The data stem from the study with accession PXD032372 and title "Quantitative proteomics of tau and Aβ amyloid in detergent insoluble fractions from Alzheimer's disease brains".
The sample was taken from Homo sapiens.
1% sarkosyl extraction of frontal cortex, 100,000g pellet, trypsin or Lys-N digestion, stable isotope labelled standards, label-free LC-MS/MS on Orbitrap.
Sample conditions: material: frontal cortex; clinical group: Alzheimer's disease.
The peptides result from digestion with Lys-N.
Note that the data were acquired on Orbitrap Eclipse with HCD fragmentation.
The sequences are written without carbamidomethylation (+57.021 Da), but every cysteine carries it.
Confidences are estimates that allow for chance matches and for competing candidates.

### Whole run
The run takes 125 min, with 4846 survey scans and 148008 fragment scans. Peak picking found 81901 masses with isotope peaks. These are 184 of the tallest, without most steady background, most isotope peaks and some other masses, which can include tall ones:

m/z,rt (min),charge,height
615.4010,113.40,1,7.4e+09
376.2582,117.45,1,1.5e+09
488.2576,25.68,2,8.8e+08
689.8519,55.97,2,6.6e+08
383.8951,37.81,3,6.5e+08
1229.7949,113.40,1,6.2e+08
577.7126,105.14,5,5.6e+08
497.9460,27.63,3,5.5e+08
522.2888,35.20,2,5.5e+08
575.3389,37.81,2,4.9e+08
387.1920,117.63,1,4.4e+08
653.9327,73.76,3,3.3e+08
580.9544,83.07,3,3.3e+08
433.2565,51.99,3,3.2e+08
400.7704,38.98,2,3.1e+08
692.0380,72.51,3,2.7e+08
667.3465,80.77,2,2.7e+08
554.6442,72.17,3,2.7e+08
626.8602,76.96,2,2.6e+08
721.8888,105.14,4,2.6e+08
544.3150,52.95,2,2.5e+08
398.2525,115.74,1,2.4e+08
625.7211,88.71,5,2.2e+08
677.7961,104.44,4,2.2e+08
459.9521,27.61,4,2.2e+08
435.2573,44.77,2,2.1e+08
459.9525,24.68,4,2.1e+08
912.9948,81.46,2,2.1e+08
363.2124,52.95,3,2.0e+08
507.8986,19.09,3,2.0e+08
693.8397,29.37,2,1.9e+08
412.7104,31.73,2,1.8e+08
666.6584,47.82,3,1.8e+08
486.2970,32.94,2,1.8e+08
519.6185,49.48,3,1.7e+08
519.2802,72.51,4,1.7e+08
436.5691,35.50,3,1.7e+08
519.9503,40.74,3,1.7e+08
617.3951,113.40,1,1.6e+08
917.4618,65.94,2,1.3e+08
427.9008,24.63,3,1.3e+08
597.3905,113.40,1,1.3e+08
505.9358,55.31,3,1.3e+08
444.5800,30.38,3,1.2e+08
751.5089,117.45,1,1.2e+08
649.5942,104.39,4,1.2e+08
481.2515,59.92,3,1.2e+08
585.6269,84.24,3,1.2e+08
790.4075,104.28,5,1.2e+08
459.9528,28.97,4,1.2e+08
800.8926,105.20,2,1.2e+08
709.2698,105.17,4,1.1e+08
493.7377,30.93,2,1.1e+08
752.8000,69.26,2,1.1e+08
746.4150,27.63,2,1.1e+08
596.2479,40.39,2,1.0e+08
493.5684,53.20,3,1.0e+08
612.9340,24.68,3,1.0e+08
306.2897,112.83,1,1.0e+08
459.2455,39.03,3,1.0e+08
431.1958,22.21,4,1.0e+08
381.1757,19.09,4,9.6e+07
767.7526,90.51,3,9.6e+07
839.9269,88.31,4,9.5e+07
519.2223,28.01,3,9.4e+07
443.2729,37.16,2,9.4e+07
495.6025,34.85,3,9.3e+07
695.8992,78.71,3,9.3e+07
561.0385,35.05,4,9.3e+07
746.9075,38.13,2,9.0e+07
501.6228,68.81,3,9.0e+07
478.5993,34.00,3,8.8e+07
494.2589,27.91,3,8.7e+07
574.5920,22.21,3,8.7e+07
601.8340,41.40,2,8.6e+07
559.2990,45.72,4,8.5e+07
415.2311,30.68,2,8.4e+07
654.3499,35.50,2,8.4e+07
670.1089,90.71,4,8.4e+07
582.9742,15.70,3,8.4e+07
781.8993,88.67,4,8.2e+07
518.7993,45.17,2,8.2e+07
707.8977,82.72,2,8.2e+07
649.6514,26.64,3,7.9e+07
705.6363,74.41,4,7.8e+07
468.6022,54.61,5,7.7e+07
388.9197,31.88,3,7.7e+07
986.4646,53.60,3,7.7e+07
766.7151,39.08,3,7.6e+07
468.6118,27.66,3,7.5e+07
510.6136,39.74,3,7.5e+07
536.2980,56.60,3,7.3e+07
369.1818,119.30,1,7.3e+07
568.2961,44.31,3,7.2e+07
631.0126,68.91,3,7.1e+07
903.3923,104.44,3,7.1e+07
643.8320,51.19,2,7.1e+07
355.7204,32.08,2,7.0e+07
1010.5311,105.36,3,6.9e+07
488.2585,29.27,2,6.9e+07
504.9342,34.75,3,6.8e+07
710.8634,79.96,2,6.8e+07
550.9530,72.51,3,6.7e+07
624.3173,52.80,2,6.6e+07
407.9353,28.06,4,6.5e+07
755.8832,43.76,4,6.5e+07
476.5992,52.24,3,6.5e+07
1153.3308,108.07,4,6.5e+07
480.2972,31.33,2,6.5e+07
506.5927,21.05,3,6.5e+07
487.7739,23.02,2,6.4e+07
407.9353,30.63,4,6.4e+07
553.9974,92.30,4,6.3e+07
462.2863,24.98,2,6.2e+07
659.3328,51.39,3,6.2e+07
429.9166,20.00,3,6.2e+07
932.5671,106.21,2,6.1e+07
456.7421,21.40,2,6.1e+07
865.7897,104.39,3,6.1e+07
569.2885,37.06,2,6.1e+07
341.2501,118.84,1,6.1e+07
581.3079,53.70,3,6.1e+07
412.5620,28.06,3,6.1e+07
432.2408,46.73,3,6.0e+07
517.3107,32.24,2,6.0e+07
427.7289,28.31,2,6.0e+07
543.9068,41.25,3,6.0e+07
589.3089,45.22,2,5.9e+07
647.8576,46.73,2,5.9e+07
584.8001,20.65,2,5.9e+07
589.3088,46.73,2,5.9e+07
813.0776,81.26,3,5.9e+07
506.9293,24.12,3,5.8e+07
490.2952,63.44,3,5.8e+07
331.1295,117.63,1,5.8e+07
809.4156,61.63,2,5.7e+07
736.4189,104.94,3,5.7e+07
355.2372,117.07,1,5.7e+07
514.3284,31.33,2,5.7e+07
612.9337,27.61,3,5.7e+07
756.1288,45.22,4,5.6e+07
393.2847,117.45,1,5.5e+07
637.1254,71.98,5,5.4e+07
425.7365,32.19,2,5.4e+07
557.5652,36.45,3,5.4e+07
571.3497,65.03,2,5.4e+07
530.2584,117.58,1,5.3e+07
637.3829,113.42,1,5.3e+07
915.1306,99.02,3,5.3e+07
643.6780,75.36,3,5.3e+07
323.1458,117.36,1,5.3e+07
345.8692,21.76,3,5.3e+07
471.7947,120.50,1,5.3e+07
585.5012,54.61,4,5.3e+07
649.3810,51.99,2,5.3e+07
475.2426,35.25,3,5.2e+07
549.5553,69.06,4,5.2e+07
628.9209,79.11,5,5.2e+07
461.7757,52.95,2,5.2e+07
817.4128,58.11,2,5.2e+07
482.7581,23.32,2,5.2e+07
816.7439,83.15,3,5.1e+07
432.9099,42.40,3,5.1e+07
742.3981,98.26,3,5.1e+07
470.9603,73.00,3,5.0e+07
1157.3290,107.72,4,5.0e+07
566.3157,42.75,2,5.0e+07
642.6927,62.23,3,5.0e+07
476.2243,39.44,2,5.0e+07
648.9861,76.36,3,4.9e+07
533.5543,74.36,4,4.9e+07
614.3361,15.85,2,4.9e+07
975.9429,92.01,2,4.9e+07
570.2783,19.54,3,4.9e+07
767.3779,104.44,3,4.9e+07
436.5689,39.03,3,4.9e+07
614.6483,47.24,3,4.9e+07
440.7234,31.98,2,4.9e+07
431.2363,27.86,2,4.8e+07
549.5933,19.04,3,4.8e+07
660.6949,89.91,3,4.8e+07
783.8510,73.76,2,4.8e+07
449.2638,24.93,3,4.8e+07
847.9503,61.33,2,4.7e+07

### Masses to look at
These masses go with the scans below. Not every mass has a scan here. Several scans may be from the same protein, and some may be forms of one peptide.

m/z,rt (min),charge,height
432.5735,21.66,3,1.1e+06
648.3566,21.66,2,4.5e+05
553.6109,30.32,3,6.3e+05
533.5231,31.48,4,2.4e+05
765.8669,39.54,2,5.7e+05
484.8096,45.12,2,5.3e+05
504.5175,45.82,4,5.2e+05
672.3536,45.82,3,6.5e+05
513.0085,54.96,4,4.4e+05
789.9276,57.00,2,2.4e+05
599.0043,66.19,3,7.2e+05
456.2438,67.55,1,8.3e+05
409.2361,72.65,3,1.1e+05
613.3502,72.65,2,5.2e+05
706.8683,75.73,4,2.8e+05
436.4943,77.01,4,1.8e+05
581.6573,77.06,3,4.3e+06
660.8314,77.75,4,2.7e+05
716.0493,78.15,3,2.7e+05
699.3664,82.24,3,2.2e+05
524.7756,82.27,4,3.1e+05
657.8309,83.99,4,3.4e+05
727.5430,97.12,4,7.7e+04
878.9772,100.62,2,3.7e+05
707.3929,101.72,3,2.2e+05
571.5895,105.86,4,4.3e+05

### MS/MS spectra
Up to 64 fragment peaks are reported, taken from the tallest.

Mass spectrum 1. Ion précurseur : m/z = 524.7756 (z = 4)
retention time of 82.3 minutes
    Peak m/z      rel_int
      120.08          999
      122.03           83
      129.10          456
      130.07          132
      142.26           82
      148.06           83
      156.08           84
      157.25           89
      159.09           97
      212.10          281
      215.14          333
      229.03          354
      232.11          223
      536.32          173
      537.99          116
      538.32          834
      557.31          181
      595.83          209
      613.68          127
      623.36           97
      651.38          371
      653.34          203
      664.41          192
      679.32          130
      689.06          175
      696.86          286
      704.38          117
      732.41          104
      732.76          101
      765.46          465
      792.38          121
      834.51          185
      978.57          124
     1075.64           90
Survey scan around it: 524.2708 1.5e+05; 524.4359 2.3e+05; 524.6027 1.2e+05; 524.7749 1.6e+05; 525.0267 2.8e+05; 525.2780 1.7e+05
Likeliest peptide: KELWFSDDPNVTKTLRF (99%)
Interpreted peaks:
imm F	120.08
imm W	159.09
PN internal	212.10
TL internal	215.14
y4	536.32
y9 2+	538.32
b4	557.31
y10 2+	595.83
y11 2+	653.34
y5	664.41
y12 2+	696.86
b5	704.38
y6	765.46
y8	978.57
y9	1075.64

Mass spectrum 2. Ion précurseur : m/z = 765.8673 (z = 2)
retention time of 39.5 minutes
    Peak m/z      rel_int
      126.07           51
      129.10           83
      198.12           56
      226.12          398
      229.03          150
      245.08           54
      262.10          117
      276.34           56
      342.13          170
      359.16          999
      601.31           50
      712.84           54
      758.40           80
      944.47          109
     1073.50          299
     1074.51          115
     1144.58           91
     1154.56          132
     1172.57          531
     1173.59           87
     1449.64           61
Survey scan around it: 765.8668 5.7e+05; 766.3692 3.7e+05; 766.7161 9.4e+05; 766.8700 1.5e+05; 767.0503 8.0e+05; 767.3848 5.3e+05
Likeliest peptide: KAALSASEGEEVPQD (90%)
Interpreted peaks:
PQ-CO internal	198.12
PQ internal	226.12
y2-NH3	245.08
y2	262.10
y3-NH3	342.13
y3	359.16
b8	758.40
b10	944.47
a12	1144.58
b12-H2O	1154.56
b12	1172.57

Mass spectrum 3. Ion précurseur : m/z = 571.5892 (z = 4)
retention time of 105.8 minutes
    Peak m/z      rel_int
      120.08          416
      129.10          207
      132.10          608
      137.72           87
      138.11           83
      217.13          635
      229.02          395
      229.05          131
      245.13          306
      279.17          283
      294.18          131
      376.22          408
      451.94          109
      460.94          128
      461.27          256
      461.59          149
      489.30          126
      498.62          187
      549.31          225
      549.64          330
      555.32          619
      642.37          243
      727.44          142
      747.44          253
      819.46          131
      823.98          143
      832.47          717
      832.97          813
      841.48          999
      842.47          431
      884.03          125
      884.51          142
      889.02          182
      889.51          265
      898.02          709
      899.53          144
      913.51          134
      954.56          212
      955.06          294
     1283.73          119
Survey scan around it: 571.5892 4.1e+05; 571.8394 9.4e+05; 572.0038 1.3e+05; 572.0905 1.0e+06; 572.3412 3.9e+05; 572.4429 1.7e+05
Likeliest peptide: KRDTLLGEKELPLTSLLPFL (99%)
Interpreted peaks:
imm F	120.08
y1	132.10
PF-CO internal	217.13
PF internal	245.13
y2	279.17
y3	376.22
b12 3+	460.94
y4	489.30
b13 3+	498.62
b11 2+	642.37
b6	727.44
b13 2+	747.44
b15-H2O 2+	832.47
b15-NH3 2+	832.97
b15 2+	841.48
b16-H2O 2+	889.02
b16-NH3 2+	889.51
b16 2+	898.02
b8	913.51
b17 2+	954.56
b17 2+ M+1	955.06
b11	1283.73

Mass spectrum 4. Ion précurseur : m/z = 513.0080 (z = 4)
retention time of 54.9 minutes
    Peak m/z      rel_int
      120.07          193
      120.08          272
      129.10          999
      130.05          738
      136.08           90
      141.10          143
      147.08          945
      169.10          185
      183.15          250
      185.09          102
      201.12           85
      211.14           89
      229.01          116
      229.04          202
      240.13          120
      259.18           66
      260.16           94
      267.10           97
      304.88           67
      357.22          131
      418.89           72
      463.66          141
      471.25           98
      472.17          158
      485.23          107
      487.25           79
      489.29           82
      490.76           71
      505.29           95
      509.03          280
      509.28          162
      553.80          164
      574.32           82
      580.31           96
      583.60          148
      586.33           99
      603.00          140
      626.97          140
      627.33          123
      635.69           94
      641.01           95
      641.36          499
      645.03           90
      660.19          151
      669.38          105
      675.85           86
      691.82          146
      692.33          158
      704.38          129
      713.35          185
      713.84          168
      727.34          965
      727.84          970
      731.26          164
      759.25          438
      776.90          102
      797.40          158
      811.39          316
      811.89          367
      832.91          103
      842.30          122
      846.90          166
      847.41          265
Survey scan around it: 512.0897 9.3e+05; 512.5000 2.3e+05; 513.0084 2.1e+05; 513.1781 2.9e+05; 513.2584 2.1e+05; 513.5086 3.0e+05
Likeliest peptide: KWLNVHYHCSGAPAAPLQ (90%)
Interpreted peaks:
y1-NH3	130.05
imm Y	136.08
y1	147.08
APA internal	240.13
y2	260.16
y3	357.22
b7 2+	471.25
b12 3+	485.23
b11 2+	691.82
b12 2+	727.34
b12 2+ M+1	727.84
b14 2+	811.39
b14 2+ M+1	811.89
b15 2+	846.90
b15 2+ M+1	847.41

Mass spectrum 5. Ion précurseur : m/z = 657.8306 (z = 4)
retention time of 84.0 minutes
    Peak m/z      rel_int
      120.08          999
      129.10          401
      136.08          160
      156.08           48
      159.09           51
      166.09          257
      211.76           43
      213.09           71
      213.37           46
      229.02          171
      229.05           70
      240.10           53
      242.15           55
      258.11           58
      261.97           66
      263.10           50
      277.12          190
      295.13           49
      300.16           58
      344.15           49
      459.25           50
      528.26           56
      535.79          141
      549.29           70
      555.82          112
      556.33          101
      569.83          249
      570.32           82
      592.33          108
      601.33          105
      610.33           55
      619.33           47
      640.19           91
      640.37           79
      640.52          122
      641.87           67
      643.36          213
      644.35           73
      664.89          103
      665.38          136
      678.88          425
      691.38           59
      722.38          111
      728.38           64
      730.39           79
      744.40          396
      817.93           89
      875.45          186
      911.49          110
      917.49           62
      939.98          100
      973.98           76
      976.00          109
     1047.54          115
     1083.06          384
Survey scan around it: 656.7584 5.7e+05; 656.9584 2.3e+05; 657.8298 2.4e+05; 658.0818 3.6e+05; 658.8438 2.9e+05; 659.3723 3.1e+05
Likeliest peptide: KRPQRATSNVFAMFDQSQIQEF (90%)
Interpreted peaks:
imm F	120.08
y1	166.09
QE-H2O internal	240.10
QI internal	242.15
QE internal	258.11
FD internal	263.10
y2-H2O	277.12
y2	295.13
b10 2+	569.83
b11 2+	643.36
b12 2+	678.88
b13 2+	744.40
b14 2+	817.93
b15 2+	875.45
b17-H2O 2+	973.98

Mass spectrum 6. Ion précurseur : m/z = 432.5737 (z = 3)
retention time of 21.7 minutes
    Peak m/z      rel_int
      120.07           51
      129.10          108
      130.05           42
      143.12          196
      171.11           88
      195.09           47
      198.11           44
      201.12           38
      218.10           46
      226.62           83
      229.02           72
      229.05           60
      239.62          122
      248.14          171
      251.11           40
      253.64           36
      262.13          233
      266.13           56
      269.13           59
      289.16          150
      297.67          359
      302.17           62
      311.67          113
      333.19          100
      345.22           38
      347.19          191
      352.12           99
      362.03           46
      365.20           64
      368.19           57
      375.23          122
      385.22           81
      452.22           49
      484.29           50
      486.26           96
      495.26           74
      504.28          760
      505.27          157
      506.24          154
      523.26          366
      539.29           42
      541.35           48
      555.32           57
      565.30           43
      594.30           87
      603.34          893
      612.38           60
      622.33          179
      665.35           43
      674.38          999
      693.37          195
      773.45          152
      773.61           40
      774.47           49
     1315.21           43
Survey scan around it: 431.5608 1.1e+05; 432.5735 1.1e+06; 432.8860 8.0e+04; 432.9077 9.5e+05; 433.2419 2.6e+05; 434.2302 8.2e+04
Likeliest peptide: KEHGAVAVERVT (99%)
Interpreted peaks:
y1	120.07
AV-CO internal	143.12
AV internal	171.11
HG internal	195.09
b3 2+	198.11
y2-H2O	201.12
b4-NH3 2+	218.10
b4 2+	226.62
b5 2+	262.13
HGA internal	266.13
y5 2+	302.17
b6 2+	311.67
b7 2+	347.19
y3	375.23
VER internal	385.22
b4	452.22
y4-H2O	486.26
a5	495.26
y4	504.28
b5-NH3	506.24
b5	523.26
b10 2+	539.29
y5	603.34
b6	622.33
y6	674.38
b7	693.37
y7	773.45

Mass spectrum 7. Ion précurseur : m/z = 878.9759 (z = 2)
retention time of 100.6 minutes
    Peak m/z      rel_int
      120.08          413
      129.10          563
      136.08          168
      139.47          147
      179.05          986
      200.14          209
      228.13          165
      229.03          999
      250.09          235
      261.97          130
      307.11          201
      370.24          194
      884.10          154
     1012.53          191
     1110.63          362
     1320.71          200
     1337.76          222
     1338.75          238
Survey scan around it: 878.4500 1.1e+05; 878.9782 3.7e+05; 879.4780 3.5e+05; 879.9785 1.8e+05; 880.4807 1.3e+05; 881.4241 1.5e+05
Likeliest peptide: KLQPIALSCVLNIGAC (90%)
Interpreted peaks:
y1	179.05
LN-CO internal	200.14
LN internal	228.13
y2	250.09
y3	307.11
b3	370.24
b10	1110.63
b12	1337.76
b12 M+1	1338.75

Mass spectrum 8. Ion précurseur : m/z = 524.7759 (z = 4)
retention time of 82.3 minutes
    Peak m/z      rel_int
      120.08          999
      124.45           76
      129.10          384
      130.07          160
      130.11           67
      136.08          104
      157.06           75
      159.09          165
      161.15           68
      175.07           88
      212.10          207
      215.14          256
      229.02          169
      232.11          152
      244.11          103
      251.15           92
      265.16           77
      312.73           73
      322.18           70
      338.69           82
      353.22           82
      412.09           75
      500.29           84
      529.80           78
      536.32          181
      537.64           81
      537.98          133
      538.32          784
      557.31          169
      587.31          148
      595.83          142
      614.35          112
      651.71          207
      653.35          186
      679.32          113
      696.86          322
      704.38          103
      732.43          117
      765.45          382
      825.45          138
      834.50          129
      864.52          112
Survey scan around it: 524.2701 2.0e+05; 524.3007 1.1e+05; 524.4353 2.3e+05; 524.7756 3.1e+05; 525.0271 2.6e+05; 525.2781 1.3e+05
The same precursor as scan 1 and at about the same time. Recurring here: scan 1's b4, b5, y4, y6, y9 2+, y10 2+, y11 2+ and y12 2+.
Likeliest peptide: KELWFSDDPNVTKTLRF (99%)
Interpreted peaks:
imm F	120.08
imm W	159.09
PN internal	212.10
TL internal	215.14
y2	322.18
b3-H2O	353.22
y9-NH3 2+	529.80
y4	536.32
y9 2+	538.32
b4	557.31
y10-NH3 2+	587.31
y10 2+	595.83
y11 2+	653.35
y12 2+	696.86
b5	704.38
y6	765.45
y7	864.52

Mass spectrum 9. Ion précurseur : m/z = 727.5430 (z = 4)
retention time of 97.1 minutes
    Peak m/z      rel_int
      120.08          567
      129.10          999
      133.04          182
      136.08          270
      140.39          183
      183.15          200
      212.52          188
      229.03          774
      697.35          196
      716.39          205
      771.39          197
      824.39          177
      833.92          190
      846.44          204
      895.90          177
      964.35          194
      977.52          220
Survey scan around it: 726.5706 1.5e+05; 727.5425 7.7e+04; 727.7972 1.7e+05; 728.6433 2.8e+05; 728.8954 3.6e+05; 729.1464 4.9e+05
Likeliest peptide: unknown

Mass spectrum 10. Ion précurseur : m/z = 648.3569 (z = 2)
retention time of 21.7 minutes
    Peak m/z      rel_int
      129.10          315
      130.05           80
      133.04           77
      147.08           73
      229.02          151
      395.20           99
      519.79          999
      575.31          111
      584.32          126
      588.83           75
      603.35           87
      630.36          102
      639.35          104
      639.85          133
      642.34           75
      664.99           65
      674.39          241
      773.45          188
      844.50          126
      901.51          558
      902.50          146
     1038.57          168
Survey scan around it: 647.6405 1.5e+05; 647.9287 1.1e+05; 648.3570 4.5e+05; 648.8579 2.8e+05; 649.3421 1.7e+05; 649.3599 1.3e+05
The same neutral mass as scan 6, in a different charge state and at about the same time. Recurring here: scan 6's y5, y6 and y7.
Likeliest peptide: KEHGAVAVERVT (99%)
Interpreted peaks:
b3	395.20
y10 2+	519.79
y11-H2O 2+	575.31
y11 2+	584.32
b11 2+	588.83
y5	603.35
prec-H2O 2+	639.35
prec-NH3 2+	639.85
y6	674.39
y7	773.45
y8	844.50
y9	901.51
y10	1038.57

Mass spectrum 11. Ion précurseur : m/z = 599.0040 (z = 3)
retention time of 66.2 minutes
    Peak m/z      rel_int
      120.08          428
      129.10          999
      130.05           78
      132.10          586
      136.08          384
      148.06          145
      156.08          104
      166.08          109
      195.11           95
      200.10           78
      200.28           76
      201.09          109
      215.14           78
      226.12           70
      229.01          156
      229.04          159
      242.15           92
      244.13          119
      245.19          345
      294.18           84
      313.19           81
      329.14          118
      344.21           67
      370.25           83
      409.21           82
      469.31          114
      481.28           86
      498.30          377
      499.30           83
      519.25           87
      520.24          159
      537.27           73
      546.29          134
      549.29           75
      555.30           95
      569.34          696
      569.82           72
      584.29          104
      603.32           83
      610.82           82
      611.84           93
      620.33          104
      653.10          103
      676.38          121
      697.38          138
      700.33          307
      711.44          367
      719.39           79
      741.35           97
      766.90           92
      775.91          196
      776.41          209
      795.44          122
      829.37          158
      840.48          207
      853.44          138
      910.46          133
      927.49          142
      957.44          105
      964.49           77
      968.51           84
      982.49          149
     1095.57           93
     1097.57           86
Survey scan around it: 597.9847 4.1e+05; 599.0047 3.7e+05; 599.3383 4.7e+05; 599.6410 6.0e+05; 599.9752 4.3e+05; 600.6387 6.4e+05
Likeliest peptide: KAQGIAPEDKAIQAELL (99%)
Interpreted peaks:
y1	132.10
GIA internal	242.15
y2	245.19
AIQ internal	313.19
QAE internal	329.14
b5-NH3	481.28
b5	498.30
b11-H2O 2+	546.29
b11 2+	555.30
b6	569.34
b12 2+	611.84
y13-NH3 2+	697.38
b15-H2O 2+	766.90
b15 2+	775.91
b15 2+ M+1	776.41
b8	795.44
b9	910.46
Probable second peptide in the scan: KLQVELEQEYQDKF (3+, m/z 599.64): y1 166.08, y2 294.18, y3 409.21, b4 469.31, y4 537.27, y5 700.33, b6 711.44, y6 829.37, b7 840.48

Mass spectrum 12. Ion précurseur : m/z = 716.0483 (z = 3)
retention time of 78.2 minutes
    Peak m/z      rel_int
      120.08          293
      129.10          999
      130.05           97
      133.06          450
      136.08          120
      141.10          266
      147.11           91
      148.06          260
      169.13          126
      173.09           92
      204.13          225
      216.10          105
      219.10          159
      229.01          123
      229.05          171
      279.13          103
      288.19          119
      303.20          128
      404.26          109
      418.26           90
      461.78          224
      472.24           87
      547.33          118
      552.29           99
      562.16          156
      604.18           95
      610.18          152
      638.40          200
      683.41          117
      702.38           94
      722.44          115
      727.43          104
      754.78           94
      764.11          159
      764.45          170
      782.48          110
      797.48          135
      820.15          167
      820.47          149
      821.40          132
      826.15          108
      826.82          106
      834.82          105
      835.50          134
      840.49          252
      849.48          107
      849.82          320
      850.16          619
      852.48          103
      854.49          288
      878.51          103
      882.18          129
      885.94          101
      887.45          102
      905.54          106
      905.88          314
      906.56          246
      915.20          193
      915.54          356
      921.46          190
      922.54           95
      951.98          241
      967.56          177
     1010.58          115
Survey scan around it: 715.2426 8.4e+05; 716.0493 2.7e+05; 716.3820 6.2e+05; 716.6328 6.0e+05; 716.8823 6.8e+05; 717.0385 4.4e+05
Likeliest peptide: KLEAQLVDLKSELTETQAE selected as M+1 (90%)
Interpreted peaks:
y1-H2O	130.05
y1	148.06
y2	219.10
b6	683.41
b7	782.48
b15 2+	849.48
b9	1010.58

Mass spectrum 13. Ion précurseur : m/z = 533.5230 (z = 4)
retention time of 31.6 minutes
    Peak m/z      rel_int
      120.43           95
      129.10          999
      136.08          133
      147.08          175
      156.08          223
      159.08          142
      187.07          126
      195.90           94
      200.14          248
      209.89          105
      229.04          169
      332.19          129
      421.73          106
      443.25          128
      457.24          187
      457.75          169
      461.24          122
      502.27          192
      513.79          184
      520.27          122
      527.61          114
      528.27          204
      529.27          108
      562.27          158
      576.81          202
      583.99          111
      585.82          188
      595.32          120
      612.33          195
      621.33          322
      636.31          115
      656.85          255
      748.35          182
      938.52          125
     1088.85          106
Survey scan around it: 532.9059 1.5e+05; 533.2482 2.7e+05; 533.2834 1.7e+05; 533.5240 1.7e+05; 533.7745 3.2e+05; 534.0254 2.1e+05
Likeliest peptide: KTREAQQALGSAAADATEAKN (99%)
Interpreted peaks:
y3	332.19
b7 2+	421.73
b8 2+	457.24
y4	461.24
b9 2+	513.79
prec-NH3 4+	529.27
y5	562.27
b11-H2O 2+	576.81
b11 2+	585.82
b12-H2O 2+	612.33
b12 2+	621.33
y14-H2O 2+	636.31
b13 2+	656.85
y7	748.35

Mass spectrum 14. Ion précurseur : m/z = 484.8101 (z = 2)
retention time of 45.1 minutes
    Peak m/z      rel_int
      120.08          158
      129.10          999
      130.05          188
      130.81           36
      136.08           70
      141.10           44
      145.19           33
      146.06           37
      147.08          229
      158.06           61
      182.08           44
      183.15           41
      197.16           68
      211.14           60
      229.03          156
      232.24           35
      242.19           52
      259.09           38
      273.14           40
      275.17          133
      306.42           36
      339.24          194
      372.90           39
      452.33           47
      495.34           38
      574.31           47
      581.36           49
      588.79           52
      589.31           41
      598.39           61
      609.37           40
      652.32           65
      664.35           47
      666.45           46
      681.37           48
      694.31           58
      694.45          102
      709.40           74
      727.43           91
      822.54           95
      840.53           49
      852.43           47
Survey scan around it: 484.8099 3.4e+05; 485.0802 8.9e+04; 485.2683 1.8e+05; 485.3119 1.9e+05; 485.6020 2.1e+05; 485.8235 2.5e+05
Likeliest peptide: KLELPLKQ (99%)
Interpreted peaks:
y1-NH3	130.05
y1	147.08
b2	242.19
y2	275.17
PLK internal	339.24
LPLK internal	452.33
b5	581.36
y5	598.39
a6	666.45
b6	694.45
y6	727.43
b7	822.54
y7	840.53

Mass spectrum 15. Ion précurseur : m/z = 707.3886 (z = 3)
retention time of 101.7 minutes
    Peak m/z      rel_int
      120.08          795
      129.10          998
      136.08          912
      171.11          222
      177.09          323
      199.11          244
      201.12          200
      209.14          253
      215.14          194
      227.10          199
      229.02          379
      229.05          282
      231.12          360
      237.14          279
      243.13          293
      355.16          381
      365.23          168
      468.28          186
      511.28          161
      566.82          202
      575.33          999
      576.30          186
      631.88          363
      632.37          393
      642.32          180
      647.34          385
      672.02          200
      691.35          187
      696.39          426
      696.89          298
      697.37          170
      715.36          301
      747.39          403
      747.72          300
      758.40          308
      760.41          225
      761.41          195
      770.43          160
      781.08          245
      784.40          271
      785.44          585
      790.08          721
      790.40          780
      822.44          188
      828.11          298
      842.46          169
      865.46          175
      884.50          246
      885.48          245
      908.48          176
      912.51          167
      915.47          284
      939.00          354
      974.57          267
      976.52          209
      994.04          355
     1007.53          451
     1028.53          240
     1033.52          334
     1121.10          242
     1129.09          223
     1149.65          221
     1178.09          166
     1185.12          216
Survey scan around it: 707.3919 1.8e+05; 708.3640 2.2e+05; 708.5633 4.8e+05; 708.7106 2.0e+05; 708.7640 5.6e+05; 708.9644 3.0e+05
Likeliest peptide: KSITIIGGGFLGSELACALGR (90%)
Interpreted peaks:
imm F	120.08
b2-NH3	199.11
y5	576.30
y6	647.34
y7	760.41
b10	974.57
y10	1033.52

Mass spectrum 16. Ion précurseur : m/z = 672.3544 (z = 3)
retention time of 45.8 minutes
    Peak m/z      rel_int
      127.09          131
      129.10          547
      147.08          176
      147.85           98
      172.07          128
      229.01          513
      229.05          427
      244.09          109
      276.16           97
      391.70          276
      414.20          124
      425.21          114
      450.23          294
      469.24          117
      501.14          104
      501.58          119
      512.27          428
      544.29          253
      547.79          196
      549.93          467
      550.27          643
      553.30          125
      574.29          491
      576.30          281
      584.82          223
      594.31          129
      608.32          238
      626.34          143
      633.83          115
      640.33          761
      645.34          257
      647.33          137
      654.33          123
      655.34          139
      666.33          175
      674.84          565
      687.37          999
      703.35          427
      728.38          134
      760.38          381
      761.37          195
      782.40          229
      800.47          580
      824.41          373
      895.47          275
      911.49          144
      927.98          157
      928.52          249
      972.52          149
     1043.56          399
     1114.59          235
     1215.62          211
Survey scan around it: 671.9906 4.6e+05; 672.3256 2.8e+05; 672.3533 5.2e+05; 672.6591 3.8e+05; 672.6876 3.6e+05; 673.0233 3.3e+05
Likeliest peptide: KGKTEQQTADQLLARADAA (90%)
Interpreted peaks:
y6	574.29
y12 2+	608.32
b6-NH3	655.34
y7	687.37
y8	800.47
y9-NH3	911.49
b17 2+	927.98
y9	928.52
b9	972.52
y10	1043.56
y11	1114.59
y12	1215.62

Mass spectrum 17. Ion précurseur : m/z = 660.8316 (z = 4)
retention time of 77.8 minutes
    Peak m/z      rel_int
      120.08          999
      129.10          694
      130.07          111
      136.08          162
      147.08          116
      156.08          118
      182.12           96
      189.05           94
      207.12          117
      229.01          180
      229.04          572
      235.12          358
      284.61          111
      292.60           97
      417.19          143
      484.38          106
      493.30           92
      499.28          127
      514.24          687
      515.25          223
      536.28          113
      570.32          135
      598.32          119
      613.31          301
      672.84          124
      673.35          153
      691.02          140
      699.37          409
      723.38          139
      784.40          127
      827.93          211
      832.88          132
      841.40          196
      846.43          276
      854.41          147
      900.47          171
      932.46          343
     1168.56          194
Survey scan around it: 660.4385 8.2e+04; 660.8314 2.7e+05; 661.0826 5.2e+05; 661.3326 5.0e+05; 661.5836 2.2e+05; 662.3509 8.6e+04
Likeliest peptide: KAEVAAEFLNDRVPNCNVVPHFN (90%)
Interpreted peaks:
imm F	120.08
PH-CO internal	207.12
PH internal	235.12
y3	417.19
b5	499.28
y4	514.24
b6	570.32
y5	613.31
b12 2+	672.84
b7	699.37
b15 2+	827.93
y14-NH3 2+	832.88
y14 2+	841.40
b8	846.43

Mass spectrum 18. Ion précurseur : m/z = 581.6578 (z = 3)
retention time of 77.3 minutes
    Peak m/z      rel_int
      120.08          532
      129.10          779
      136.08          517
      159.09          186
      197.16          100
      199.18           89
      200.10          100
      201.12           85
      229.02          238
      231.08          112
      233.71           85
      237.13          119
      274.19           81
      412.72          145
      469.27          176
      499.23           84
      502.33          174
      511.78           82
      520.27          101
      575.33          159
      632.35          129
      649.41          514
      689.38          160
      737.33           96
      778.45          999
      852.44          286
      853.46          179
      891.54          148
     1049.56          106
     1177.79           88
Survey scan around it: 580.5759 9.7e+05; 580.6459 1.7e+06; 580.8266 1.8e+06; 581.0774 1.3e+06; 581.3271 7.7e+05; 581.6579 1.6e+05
Likeliest peptide: KKGNFNYIEFTRIL (99%)
Interpreted peaks:
imm F	120.08
b2 2+	129.10
imm Y	136.08
y4	502.33
b5	575.33
y5	649.41
b6	689.38
y6	778.45
b7	852.44
y7	891.54

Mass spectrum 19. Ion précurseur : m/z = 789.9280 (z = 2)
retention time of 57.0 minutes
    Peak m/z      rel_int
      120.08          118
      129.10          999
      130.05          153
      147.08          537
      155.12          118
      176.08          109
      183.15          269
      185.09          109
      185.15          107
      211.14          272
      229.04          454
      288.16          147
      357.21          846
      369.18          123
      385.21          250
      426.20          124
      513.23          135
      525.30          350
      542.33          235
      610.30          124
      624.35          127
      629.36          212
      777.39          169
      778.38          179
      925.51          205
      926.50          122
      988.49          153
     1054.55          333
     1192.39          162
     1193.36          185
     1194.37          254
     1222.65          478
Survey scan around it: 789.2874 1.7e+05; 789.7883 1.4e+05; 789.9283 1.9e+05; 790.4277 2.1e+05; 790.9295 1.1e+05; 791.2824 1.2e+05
Likeliest peptide: KNSLVSPAQEPAPLQ (90%)
Interpreted peaks:
y1-NH3	130.05
y1	147.08
PL-CO internal	183.15
SP internal	185.09
PL internal	211.14
y3	357.21
y5	525.30
b5	542.33
b6	629.36
b9	925.51
b10	1054.55
b12	1222.65

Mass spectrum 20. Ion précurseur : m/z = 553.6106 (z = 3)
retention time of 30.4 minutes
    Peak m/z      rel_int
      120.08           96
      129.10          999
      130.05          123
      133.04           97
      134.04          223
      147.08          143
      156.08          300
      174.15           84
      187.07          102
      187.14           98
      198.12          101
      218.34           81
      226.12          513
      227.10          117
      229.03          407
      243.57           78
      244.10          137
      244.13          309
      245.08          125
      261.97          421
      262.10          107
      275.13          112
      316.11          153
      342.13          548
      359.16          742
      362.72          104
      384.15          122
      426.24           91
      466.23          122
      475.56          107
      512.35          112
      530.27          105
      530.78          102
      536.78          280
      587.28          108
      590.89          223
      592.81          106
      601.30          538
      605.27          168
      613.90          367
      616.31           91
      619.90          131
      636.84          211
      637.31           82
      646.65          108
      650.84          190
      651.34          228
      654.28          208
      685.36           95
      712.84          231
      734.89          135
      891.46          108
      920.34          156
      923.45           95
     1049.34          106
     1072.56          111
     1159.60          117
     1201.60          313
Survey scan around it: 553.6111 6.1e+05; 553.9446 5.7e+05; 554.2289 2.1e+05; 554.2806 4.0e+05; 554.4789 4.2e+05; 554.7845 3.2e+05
Against scan 2, the neutral mass is about 128.09 Da heavier. Shared peaks include that scan's y2 and y3. Moved by the same mass: scan 2's b10 to 1072.56 (b11 here).
Likeliest peptide: KKAALSASEGEEVPQD (90%)
Interpreted peaks:
b2 2+	129.10
y1	134.04
y2-H2O	244.10
y2-NH3	245.08
y2	262.10
EGE internal	316.11
y3-NH3	342.13
y3	359.16
b5	512.35
b11 2+	536.78
y5	587.28
b12 2+	601.30
b13 2+	650.84
b13 2+ M+1	651.34
b11	1072.56
b12	1201.60

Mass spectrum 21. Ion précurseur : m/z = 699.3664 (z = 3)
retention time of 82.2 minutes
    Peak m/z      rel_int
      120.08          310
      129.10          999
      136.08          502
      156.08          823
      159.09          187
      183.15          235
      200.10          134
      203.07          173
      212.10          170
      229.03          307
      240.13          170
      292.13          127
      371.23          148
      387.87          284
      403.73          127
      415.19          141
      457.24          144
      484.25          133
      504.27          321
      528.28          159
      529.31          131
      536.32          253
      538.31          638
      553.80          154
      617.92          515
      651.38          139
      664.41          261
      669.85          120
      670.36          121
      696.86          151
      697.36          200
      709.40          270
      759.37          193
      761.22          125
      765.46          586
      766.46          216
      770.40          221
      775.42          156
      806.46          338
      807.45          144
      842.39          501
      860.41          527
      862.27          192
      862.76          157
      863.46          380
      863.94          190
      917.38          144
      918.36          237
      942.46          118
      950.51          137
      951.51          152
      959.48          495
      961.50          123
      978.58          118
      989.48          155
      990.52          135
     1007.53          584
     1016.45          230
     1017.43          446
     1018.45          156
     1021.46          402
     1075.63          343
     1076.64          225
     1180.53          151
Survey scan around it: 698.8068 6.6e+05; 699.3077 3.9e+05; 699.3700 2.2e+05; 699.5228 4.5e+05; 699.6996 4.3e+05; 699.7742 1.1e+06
Same neutral mass as scan 8, at another charge and at about the same time. The peaks in common include that scan's y4, y6, y9 2+ and y12 2+.
Likeliest peptide: KELWFSDDPNVTKTLRF (99%)
Interpreted peaks:
imm F	120.08
imm W	159.09
b2-H2O	240.13
b3	371.23
y9-H2O 2+	529.31
y4	536.32
y9 2+	538.31
y5	664.41
y12 2+	696.86
y12 2+ M+1	697.36
y6	765.46
y13 2+	770.40
y8	978.58
b8	1021.46
y9	1075.63

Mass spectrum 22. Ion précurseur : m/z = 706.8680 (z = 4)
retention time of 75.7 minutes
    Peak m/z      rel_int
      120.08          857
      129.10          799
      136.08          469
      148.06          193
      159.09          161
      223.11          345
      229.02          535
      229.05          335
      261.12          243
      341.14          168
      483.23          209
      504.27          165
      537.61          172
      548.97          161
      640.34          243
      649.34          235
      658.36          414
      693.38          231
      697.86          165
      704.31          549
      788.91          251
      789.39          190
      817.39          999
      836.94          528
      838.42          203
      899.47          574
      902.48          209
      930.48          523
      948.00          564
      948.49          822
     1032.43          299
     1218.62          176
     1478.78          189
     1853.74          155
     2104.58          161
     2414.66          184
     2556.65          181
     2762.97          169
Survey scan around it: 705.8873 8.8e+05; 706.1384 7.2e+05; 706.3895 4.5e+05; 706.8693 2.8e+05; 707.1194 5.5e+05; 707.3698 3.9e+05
Likeliest peptide: KETSEELLPPPVQTQIKGHASAPYFG (60%)
Interpreted peaks:
imm F	120.08
imm Y	136.08
y2	223.11
y4	483.23
b6	704.31
a7	789.39
b7	817.39
y17 2+	899.47
a8	902.48
b8	930.48
y18 2+	948.00
y18 2+ M+1	948.49

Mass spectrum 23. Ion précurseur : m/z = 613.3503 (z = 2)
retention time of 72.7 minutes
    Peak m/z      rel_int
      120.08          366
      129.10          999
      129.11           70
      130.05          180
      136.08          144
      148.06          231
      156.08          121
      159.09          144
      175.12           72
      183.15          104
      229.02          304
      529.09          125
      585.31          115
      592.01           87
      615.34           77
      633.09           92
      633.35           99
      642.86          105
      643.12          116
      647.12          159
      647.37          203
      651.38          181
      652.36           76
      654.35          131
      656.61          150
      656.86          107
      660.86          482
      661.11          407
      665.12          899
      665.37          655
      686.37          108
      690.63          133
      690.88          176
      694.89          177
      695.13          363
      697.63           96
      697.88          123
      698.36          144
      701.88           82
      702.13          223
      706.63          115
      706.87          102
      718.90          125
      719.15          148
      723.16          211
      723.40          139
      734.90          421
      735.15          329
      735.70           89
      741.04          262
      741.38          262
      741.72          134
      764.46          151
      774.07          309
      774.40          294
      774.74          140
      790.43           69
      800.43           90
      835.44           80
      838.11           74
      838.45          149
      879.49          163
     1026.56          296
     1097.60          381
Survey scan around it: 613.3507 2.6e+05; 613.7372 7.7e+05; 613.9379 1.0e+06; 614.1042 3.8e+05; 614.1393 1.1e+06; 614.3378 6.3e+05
Likeliest peptide: KAFDITYVRL (90%)
Interpreted peaks:
imm F	120.08
imm R	129.11
imm Y	136.08
y5	651.38
y6	764.46
y7	879.49
y8	1026.56
y9	1097.60

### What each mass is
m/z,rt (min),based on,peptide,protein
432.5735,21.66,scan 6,KEHGAVAVERVT,NSFL1C
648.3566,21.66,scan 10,KEHGAVAVERVT,NSFL1C
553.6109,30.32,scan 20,KKAALSASEGEEVPQD,AIFM1
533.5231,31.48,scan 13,KTREAQQALGSAAADATEAKN,LAMC1
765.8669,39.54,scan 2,KAALSASEGEEVPQD,AIFM1
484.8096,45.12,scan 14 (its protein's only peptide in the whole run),KLELPLKQ,CUL5 (rests on one peptide)
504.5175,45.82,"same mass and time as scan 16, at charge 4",KGKTEQQTADQLLARADAA,LAMC1
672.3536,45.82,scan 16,KGKTEQQTADQLLARADAA,LAMC1
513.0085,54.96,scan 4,KWLNVHYHCSGAPAAPLQ,CAMK2G
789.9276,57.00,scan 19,KNSLVSPAQEPAPLQ,CAMK2G
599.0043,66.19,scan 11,KAQGIAPEDKAIQAELL,PPID
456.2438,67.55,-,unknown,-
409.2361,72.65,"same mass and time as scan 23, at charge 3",KAFDITYVRL,LAMC1
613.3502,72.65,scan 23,KAFDITYVRL,LAMC1
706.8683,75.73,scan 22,KETSEELLPPPVQTQIKGHASAPYFG (uncertain),"NDUFAF2, if the peptide is right"
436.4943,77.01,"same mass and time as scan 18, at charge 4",KKGNFNYIEFTRIL,MYL12A (or a close relative)
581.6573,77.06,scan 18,KKGNFNYIEFTRIL,MYL12A (or a close relative)
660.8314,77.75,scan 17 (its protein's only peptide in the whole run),KAEVAAEFLNDRVPNCNVVPHFN,UBA3 (rests on one peptide)
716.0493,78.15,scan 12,KLEAQLVDLKSELTETQAE selected as M+1,GOPC
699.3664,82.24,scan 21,KELWFSDDPNVTKTLRF,AIFM1
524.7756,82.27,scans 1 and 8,KELWFSDDPNVTKTLRF,AIFM1
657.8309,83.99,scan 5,KRPQRATSNVFAMFDQSQIQEF,MYL12A (or a close relative)
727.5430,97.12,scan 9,unknown,-
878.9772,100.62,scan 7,KLQPIALSCVLNIGAC,PPID
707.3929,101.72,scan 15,KSITIIGGGFLGSELACALGR,AIFM1
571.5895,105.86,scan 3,KRDTLLGEKELPLTSLLPFL,C2CD4C

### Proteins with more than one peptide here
- Scans 1, 2, 8, 15, 20 and 21: 4 peptides of Apoptosis-inducing factor 1, mitochondrial (AIFM1, O95831). These scans cover residues 111-126, 177-193 and 301-321 of its 613 residues.
- Scans 4 and 19: 2 peptides of Calcium/calmodulin-dependent protein kinase type II subunit gamma (CAMK2G, Q13555). These scans cover residues 347-361 and 541-558 of its 558 residues.
- Scans 5 and 18: 2 peptides of Myosin regulatory light chain 12A (MYL12A, P19105). These scans cover residues 12-33 and 149-162 of its 171 residues. Each could also come from a close relative.
- Scans 7 and 11: 2 peptides of Peptidyl-prolyl cis-trans isomerase D (PPID, Q08752). These scans cover residues 267-282 and 332-348 of its 370 residues.
- Scans 13, 16 and 23: 3 peptides of Laminin subunit gamma-1 (LAMC1, P11047). These scans cover residues 141-150, 1327-1345 and 1404-1424 of its 1609 residues.